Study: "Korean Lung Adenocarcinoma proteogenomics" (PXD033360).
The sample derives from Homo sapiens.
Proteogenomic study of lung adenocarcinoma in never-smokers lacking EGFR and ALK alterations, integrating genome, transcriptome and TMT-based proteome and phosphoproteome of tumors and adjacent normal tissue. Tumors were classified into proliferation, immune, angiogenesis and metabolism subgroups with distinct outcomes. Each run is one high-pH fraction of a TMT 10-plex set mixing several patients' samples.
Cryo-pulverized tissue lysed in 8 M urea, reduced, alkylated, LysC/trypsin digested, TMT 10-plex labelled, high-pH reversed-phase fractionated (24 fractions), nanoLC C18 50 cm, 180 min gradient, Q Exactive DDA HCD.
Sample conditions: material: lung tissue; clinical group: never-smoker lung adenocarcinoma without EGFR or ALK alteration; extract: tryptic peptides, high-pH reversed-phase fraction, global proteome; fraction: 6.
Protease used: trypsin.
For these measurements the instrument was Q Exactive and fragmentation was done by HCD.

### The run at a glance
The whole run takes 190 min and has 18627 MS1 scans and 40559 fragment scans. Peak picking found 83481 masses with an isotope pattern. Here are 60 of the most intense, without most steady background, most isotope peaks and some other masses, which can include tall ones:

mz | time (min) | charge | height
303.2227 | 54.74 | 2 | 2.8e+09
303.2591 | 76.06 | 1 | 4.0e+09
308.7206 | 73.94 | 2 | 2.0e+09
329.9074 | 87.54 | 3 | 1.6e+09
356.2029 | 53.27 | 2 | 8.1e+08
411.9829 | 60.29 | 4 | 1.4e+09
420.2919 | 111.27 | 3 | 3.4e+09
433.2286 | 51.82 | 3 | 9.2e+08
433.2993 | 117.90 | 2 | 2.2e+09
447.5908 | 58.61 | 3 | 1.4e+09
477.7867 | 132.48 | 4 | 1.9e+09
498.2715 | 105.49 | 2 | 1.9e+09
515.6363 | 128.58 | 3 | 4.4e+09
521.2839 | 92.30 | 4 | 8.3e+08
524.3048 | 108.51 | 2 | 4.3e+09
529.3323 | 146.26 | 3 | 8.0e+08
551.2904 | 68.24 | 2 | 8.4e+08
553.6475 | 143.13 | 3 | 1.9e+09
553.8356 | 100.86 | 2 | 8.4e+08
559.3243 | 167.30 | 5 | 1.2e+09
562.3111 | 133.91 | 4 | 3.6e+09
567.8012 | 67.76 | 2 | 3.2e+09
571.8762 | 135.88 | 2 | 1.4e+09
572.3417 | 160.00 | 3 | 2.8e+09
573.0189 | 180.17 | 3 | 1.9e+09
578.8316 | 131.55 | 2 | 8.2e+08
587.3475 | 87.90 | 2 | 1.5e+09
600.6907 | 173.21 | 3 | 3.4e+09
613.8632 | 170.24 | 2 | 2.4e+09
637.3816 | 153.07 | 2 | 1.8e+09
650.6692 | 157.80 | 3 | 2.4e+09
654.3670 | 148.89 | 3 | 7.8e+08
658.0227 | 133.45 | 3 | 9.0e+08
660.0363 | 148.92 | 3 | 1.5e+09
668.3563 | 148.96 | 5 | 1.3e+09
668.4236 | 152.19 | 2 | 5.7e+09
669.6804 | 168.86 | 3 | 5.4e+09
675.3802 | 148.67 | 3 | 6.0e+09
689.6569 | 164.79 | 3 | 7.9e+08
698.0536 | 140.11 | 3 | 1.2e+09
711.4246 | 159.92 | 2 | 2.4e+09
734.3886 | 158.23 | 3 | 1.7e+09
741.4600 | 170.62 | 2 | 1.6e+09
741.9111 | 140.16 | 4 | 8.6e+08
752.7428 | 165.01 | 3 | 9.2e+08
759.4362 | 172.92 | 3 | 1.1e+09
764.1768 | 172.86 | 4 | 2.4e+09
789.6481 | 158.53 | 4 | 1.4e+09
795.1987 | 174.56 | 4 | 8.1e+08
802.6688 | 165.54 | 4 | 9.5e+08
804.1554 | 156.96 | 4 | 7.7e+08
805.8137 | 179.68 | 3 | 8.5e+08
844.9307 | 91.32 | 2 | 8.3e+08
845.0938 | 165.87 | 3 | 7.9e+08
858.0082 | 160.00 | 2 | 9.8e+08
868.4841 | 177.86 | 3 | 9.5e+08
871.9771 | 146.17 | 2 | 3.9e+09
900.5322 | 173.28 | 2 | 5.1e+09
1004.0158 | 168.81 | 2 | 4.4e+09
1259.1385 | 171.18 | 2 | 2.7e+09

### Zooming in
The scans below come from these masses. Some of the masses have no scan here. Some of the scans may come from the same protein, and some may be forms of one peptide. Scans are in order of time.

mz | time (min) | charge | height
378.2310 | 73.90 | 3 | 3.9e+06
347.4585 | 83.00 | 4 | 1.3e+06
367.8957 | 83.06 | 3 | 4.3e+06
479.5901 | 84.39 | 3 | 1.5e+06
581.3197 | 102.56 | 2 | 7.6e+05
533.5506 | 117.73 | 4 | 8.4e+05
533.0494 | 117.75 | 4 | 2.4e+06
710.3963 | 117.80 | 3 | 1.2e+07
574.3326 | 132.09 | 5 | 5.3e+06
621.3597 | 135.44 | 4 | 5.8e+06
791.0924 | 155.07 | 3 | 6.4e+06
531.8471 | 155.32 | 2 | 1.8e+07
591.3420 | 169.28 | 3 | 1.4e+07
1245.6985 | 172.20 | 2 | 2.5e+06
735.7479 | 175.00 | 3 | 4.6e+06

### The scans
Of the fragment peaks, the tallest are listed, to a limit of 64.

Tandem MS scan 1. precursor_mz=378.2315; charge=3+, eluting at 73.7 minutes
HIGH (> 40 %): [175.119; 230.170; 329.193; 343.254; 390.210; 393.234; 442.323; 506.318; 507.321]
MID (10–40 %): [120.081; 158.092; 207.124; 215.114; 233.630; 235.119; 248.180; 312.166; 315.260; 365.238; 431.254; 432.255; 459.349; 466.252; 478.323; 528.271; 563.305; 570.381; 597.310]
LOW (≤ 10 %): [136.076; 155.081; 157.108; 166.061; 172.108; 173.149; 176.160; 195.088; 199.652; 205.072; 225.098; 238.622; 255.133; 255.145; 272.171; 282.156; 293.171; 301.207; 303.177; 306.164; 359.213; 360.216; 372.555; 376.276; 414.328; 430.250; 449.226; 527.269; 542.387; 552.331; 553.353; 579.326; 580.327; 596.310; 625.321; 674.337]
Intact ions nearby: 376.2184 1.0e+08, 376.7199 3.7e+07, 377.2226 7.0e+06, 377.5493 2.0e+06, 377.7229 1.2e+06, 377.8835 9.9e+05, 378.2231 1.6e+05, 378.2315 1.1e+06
Fragment matches: 175.12 (y1), 272.17 (y2), 329.19 (y3), 466.25 (y4), 233.63 (y4^2), 563.31 (y5), 282.16 (y5^2), 343.25 (b1), 442.32 (b2), 570.38 (b3), 157.11 (y1-H2O), 158.09 (y1-NH3), 255.15 (y2-NH3), 312.17 (y3-NH3), 449.23 (y4-NH3), 674.34 (y6-NH3), 553.35 (b3-NH3), 315.26 (a1), 414.33 (a2), 542.39 (a3), 372.56 (p-NH3^3), 155.08 (int. GP), 195.09 (int. HG), 207.12 (int. PH-CO), 235.12 (int. PH), 230.17 (tag ion)
Best hit: (tmt)-LVQPHGPR [very strong, 99%]

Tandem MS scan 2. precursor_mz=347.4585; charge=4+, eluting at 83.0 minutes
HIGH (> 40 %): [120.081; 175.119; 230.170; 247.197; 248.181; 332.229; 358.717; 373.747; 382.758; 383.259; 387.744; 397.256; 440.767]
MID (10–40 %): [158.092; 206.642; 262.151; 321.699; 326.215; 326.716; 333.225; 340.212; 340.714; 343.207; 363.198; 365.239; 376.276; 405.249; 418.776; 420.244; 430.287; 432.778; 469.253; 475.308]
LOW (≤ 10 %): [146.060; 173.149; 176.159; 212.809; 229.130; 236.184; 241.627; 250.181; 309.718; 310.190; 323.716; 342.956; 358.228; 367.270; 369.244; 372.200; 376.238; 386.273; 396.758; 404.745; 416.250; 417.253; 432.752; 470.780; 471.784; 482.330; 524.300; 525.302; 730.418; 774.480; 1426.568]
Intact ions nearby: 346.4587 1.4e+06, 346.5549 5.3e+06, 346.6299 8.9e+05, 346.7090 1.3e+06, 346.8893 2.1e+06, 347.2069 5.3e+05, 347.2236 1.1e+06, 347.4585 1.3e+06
Fragment matches: 175.12 (y1), 262.15 (y2), 363.20 (y3), 386.27 (b1), 250.18 (b2^2), 323.72 (b3^2), 774.48 (b4), 387.74 (b4^2), 158.09 (y1-NH3), 241.63 (y4-H2O^2), 482.33 (b2-NH3), 342.96 (p-H2O^4), 120.08 (imm F), 230.17 (tag ion)
Best hit: (tmt)-RIFQIHTSR [very strong, 99%]

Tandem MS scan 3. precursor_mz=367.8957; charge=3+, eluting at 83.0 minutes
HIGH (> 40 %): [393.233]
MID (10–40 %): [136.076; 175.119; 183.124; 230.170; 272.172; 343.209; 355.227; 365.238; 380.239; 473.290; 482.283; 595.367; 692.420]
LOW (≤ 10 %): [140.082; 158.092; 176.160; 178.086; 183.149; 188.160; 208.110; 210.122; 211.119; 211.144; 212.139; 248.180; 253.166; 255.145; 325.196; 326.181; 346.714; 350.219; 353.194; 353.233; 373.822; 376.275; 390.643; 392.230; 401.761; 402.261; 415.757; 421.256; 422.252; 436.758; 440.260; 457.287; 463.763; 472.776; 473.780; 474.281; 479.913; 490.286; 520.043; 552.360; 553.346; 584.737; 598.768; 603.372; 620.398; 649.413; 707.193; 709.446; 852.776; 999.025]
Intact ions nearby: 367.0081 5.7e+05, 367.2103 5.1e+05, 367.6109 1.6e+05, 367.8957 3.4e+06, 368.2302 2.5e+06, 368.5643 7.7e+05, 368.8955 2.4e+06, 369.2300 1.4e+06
Fragment matches: 175.12 (y1), 272.17 (y2), 343.21 (y3), 709.45 (y6), 355.23 (y6^2), 393.23 (b1), 490.29 (b2), 603.37 (b3), 380.24 (b4^2), 415.76 (b5^2), 158.09 (y1-NH3), 255.15 (y2-NH3), 325.20 (y3-H2O), 326.18 (y3-NH3), 482.28 (y4-NH3), 595.37 (y5-NH3), 692.42 (y6-NH3), 346.71 (y6-NH3^2), 365.24 (a1), 183.15 (int. PI-CO), 211.14 (int. PI), 136.08 (imm Y), 230.17 (tag ion)
Best hit: (tmt)-YPIRAPR [very strong, 99%]

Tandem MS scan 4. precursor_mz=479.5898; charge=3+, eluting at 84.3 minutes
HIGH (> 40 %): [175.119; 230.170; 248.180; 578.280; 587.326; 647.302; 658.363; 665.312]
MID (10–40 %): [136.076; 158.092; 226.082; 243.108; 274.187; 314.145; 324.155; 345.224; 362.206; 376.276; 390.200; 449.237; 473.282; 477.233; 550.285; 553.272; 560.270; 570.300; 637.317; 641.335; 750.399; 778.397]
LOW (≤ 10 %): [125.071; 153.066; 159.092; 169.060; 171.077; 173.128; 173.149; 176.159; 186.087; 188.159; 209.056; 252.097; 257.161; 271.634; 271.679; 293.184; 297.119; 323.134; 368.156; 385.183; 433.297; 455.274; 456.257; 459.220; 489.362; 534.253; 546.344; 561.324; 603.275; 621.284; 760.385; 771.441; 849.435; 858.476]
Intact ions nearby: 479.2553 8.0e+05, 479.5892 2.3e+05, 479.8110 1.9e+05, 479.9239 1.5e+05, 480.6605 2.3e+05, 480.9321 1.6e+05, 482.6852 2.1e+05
Fragment matches: 175.12 (y1), 274.19 (y2), 345.22 (y3), 473.28 (y4), 587.33 (y5), 658.36 (y6), 771.44 (y7), 858.48 (y8), 390.20 (b1), 477.23 (b2), 578.28 (b3), 665.31 (b4), 778.40 (b5), 849.44 (b6), 158.09 (y1-NH3), 257.16 (y2-NH3), 455.27 (y4-H2O), 456.26 (y4-NH3), 570.30 (y5-NH3), 641.34 (y6-NH3), 459.22 (b2-H2O), 560.27 (b3-H2O), 647.30 (b4-H2O), 760.39 (b5-H2O), 362.21 (a1), 449.24 (a2), 550.29 (a3), 637.32 (a4), 750.40 (a5), 186.09 (int. AN), 243.11 (int. NQ), 314.15 (int. ANQ), 385.18 (int. ANQA), 230.17 (tag ion)
Best hit: (tmt)-C(cam)STSIANQAVR with an M+1 precursor [very strong, 99%]

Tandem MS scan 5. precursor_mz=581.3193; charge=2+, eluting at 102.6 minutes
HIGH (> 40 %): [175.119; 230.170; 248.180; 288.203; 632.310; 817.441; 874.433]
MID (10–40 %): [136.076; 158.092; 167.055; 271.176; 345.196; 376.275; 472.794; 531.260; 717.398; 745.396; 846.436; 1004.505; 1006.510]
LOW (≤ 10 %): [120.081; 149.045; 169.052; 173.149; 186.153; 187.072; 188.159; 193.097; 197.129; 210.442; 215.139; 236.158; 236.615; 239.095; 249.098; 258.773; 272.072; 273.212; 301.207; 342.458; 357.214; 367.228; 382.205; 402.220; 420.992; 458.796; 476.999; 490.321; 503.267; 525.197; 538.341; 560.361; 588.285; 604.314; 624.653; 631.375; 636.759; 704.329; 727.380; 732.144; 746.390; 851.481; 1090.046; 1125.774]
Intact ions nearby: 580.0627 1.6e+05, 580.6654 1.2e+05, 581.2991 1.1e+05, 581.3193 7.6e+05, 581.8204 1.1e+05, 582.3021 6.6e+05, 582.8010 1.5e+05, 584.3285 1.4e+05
Fragment matches: 175.12 (y1), 288.20 (y2), 631.38 (y5), 817.44 (y7), 345.20 (b1), 402.22 (b2), 531.26 (b3), 632.31 (b4), 745.40 (b5), 874.43 (b6), 158.09 (y1-NH3), 271.18 (y2-NH3), 727.38 (b5-H2O), 503.27 (a3), 604.31 (a4), 717.40 (a5), 846.44 (a6), 187.07 (int. GE), 197.13 (int. TI-H2O), 215.14 (int. TI), 230.17 (tag ion)
Best hit: (tmt)-DGETIELR [very strong, 99%]

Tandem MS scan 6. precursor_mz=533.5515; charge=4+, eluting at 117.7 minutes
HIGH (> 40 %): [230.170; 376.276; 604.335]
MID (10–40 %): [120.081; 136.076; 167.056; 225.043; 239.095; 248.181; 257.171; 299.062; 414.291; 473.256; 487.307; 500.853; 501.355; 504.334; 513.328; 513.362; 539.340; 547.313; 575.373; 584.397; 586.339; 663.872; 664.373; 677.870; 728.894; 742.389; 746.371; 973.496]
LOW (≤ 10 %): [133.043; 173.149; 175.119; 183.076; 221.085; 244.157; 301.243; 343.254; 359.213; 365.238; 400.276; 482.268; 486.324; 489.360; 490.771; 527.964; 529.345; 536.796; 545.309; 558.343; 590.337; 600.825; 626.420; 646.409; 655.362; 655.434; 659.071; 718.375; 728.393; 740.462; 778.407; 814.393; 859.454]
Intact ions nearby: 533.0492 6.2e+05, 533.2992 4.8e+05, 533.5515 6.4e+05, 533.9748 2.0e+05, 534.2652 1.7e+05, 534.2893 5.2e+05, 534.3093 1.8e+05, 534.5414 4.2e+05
Fragment matches: 376.28 (y1), 504.33 (y2), 575.37 (y3), 646.41 (y4), 490.77 (b7^2), 547.31 (b8^2), 604.34 (b9^2), 677.87 (b10^2), 742.39 (b11^2), 486.32 (y2-H2O), 487.31 (y2-NH3), 244.16 (y2-NH3^2), 558.34 (y3-NH3), 120.08 (imm F), 136.08 (imm Y), 230.17 (tag ion)
Best hit: (tmt)-AATSRYTLNFEAAQK(tmt) with an M+2 precursor [very strong, 99%]

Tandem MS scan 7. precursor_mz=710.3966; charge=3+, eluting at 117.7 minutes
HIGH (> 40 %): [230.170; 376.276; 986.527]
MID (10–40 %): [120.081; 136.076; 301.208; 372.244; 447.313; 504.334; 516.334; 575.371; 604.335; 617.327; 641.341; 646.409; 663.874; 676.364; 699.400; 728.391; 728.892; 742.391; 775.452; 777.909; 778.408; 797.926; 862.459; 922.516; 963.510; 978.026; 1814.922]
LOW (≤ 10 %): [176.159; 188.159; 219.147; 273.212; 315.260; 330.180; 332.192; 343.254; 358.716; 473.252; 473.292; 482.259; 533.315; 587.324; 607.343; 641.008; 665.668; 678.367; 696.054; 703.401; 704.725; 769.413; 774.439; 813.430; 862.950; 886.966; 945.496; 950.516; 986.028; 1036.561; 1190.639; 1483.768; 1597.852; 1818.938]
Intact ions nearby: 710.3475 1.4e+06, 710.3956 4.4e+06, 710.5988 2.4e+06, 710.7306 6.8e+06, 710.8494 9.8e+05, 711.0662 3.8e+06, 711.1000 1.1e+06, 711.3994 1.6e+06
Fragment matches: 376.28 (y1), 504.33 (y2), 575.37 (y3), 646.41 (y4), 775.45 (y5), 922.52 (y6), 1036.56 (y7), 301.21 (b1), 372.24 (b2), 473.29 (b3), 358.72 (b5^2), 604.34 (b9^2), 1483.77 (b11), 742.39 (b11^2), 777.91 (b12^2), 813.43 (b13^2), 699.40 (b5-NH3), 862.46 (b6-NH3), 963.51 (b7-NH3), 482.26 (b7-NH3^2), 1190.64 (b9-NH3), 273.21 (a1), 704.73 (p-NH3^3), 120.08 (imm F), 136.08 (imm Y), 230.17 (tag ion), 778.41 (b12^2 13C)
Best hit: (tmt)-AATSRYTLNFEAAQK(tmt) [very strong, 99%]

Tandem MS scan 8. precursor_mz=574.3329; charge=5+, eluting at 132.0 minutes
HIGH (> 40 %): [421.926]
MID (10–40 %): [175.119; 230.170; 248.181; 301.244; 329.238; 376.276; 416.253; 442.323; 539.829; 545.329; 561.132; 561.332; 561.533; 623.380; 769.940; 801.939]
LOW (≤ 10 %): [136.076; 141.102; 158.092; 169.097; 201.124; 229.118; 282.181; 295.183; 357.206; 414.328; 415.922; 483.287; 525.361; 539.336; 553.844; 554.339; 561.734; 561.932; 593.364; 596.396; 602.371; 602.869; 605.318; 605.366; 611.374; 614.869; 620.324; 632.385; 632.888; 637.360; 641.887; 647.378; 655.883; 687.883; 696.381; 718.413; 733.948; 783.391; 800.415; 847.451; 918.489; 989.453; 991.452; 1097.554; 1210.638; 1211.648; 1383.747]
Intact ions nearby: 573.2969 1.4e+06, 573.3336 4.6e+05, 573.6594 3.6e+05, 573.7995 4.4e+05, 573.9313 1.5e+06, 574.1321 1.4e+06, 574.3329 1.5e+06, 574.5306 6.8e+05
Fragment matches: 175.12 (y1), 357.21 (y6^2), 632.39 (y11^2), 421.93 (y11^3), 329.24 (b1), 442.32 (b2), 637.36 (b9^2), 687.88 (b10^2), 801.94 (b12^2), 718.41 (b17^3), 158.09 (y1-NH3), 696.38 (y6-NH3), 483.29 (y8-NH3^2), 539.34 (y9-H2O^2), 539.83 (y9-NH3^2), 623.38 (y11-H2O^2), 525.36 (b3-CH4SO), 596.40 (b4-CH4SO), 301.24 (a1), 414.33 (a2), 561.13 (p-CH4SO^5), 141.10 (int. PA-CO), 169.10 (int. PA), 201.12 (int. LD-CO), 229.12 (int. LD), 282.18 (int. PAL), 230.17 (tag ion), 561.33 (p-CH4SO^5 13C), 561.53 (p-CH4SO^5 13C2), 561.73 (p-CH4SO^5 13C3), 632.89 (y11^2 13C)
Best hit: (tmt)-VIM(ox)ATNRIETLDPALIRPGRIDR with an M+2 precursor [strong, 85%]

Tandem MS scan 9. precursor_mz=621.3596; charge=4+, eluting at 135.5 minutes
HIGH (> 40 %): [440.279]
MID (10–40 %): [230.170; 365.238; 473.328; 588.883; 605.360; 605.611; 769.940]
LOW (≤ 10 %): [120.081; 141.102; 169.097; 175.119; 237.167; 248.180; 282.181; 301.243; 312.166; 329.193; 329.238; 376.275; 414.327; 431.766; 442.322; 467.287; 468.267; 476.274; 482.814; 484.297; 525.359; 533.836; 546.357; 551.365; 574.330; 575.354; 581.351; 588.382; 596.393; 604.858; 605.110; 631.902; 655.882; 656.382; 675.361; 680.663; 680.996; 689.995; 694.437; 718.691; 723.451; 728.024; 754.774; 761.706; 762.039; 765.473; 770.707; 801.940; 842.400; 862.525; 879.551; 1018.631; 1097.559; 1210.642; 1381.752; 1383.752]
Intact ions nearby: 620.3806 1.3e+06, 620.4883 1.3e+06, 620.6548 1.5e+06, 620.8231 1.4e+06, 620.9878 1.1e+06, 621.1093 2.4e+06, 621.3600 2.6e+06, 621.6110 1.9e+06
Fragment matches: 175.12 (y1), 329.19 (y3), 879.55 (y8), 440.28 (y8^2), 604.86 (y11^2), 574.33 (y15^3), 329.24 (b1), 442.32 (b2), 801.94 (b12^2), 312.17 (y3-NH3), 467.29 (y4-H2O), 468.27 (y4-NH3), 581.35 (y5-NH3), 694.44 (y6-NH3), 765.47 (y7-NH3), 862.53 (y8-NH3), 431.77 (y8-NH3^2), 525.36 (b3-CH4SO), 596.39 (b4-CH4SO), 301.24 (a1), 414.33 (a2), 605.11 (p-CH4SO^4), 141.10 (int. PA-CO), 169.10 (int. PA), 282.18 (int. PAL), 551.37 (int. PALIR), 230.17 (tag ion), 605.36 (p-CH4SO^4 13C), 605.61 (p-CH4SO^4 13C2)
Best hit: (tmt)-VIM(ox)ATNRIETLDPALIRPGR with an M+1 precursor [strong, 90%]

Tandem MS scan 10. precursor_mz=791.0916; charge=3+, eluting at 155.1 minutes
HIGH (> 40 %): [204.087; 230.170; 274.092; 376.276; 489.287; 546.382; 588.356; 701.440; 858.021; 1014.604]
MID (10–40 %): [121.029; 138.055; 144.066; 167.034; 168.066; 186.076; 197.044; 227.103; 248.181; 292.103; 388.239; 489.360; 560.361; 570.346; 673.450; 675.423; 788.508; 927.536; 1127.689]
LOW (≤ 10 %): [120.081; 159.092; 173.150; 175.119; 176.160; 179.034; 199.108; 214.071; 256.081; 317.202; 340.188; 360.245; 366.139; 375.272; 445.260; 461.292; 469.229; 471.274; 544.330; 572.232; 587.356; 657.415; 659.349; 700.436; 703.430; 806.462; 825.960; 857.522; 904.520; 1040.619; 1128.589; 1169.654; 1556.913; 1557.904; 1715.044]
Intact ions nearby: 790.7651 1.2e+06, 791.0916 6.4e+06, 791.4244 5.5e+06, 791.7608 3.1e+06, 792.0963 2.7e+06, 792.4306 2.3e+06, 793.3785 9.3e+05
Fragment matches: 376.28 (y1), 489.36 (y2), 546.38 (y3), 675.42 (y4), 788.51 (y5), 1014.60 (y7), 1127.69 (y8), 317.20 (b1), 388.24 (b2), 489.29 (b3), 588.36 (b4), 701.44 (b5), 927.54 (b7), 1040.62 (b8), 1169.65 (b9), 657.42 (y4-H2O), 471.27 (b3-H2O), 570.35 (b4-H2O), 360.25 (a2), 461.29 (a3), 560.36 (a4), 138.06 (HexNAc fragment), 144.07 (HexNAc fragment), 168.07 (HexNAc-2H2O), 186.08 (HexNAc-H2O), 204.09 (HexNAc), 274.09 (NeuAc-H2O), 292.10 (NeuAc), 366.14 (HexHexNAc), 858.02 (Y0^2), 1715.04 (Y0), 199.11 (int. PE-CO), 227.10 (int. PE), 340.19 (int. IPE), 469.23 (int. PEIE), 230.17 (tag ion)
Best hit: (tmt)-SATVIPEIEGIK(tmt) and O-linked sugar of composition HexNAc1Hex1NeuAc1 (+656.228 Da), position not fixed by the fragments [strong, 90%]

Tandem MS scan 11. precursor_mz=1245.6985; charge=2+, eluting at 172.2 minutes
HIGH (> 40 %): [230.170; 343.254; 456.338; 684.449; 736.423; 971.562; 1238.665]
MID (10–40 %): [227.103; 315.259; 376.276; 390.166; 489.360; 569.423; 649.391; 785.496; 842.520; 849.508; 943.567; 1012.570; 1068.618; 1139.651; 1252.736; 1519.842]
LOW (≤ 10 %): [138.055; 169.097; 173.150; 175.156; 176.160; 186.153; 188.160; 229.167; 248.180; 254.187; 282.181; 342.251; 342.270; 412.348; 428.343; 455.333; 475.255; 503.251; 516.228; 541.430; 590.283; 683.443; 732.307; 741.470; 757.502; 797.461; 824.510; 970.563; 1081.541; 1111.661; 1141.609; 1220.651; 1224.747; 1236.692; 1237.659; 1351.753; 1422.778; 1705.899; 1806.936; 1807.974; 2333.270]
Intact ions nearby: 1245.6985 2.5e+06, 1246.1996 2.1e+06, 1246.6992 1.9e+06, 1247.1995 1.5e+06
Fragment matches: 376.28 (y1), 489.36 (y2), 649.39 (y3), 736.42 (y4), 849.51 (y5), 1012.57 (y6), 1141.61 (y7), 1238.67 (y8), 1351.75 (y9), 1422.78 (y10), 1519.84 (y11), 1705.90 (y13), 1806.94 (y14), 343.25 (b1), 456.34 (b2), 569.42 (b3), 684.45 (b4), 785.50 (b5), 842.52 (b6), 971.56 (b7), 1068.62 (b8), 1139.65 (b9), 1252.74 (b10), 1220.65 (y8-H2O), 824.51 (b6-H2O), 315.26 (a1), 428.34 (a2), 541.43 (a3), 757.50 (a5), 943.57 (a7), 1111.66 (a9), 1224.75 (a10), 1236.69 (p-H2O^2), 169.10 (int. PA), 227.10 (int. EP), 282.18 (int. PAI), 390.17 (int. PEY), 503.25 (int. IPEY), 590.28 (int. PEYIS), 230.17 (tag ion)
Best hit: (tmt)-ILIDTGEPAIPEYISC(cam)LK(tmt) [very strong, 99%]

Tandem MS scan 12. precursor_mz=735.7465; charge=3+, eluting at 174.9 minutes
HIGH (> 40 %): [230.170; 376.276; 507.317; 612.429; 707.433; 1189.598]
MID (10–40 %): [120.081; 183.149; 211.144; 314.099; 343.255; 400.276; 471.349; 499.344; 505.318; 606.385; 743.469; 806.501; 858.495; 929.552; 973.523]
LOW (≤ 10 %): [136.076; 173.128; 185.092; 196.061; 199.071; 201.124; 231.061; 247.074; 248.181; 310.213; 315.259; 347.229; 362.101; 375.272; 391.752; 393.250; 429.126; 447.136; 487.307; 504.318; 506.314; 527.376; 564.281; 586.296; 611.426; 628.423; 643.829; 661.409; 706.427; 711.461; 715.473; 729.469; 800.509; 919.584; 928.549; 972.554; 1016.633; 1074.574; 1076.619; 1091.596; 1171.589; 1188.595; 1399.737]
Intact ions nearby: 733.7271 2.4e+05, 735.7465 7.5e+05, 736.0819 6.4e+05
Fragment matches: 376.28 (y1), 507.32 (y2), 606.39 (y3), 707.43 (y4), 806.50 (y5), 919.58 (y6), 1016.63 (y7), 343.26 (b1), 400.28 (b2), 499.34 (b3), 612.43 (b4), 743.47 (b5), 858.50 (b6), 973.52 (b7), 1074.57 (b8), 1189.60 (b9), 1399.74 (b11), 1171.59 (b9-H2O), 315.26 (a1), 471.35 (a3), 715.47 (a5), 173.13 (int. VT-CO), 183.15 (int. PL-CO), 201.12 (int. VT), 211.14 (int. PL), 231.06 (int. DD), 247.07 (int. MD), 310.21 (int. PLV), 362.10 (int. MDD), 447.14 (int. DDTD), 230.17 (tag ion)
Best hit: (tmt)-IGVLMDDTDPLVTVMK(tmt) [very strong, 99%]

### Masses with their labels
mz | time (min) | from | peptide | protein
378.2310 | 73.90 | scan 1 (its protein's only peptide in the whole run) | (tmt)-LVQPHGPR | AOC1 (rests on one peptide)
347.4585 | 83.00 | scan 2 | (tmt)-RIFQIHTSR | PSMC1
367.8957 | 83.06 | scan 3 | (tmt)-YPIRAPR | VCAN
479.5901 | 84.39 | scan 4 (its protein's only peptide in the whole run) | (tmt)-C(cam)STSIANQAVR with an M+1 precursor | PDLIM2 (rests on one peptide)
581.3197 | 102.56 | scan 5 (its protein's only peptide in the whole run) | (tmt)-DGETIELR | TCN2 (rests on one peptide)
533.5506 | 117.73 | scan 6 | (tmt)-AATSRYTLNFEAAQK(tmt) with an M+2 precursor | VCAN
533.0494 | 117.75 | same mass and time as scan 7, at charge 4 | (tmt)-AATSRYTLNFEAAQK(tmt) | VCAN
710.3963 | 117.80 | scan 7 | (tmt)-AATSRYTLNFEAAQK(tmt) | VCAN
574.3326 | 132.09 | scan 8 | (tmt)-VIM(ox)ATNRIETLDPALIRPGRIDR with an M+2 precursor | PSMC1
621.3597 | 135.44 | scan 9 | (tmt)-VIM(ox)ATNRIETLDPALIRPGR with an M+1 precursor | PSMC1
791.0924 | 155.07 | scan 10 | (tmt)-SATVIPEIEGIK(tmt) plus O-linked sugar of composition HexNAc1Hex1NeuAc1 (+656.228 Da), site not determined | VCAN
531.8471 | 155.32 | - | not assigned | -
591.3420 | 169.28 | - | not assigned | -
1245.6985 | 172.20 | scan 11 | (tmt)-ILIDTGEPAIPEYISC(cam)LK(tmt) | LACTB2
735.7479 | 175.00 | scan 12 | (tmt)-IGVLMDDTDPLVTVMK(tmt) | PSMC1

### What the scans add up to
- Scans 2, 8, 9 and 12: 4 peptides of 26S proteasome regulatory subunit 4 (PSMC1, P62191). These scans cover residues 160-175, 327-349 and 363-371 of its 440 residues.
- Scans 3, 6, 7 and 10: 3 peptides of Versican core protein (VCAN, P13611). These scans cover residues 156-170, 208-214 and 2699-2710 of its 3396 residues.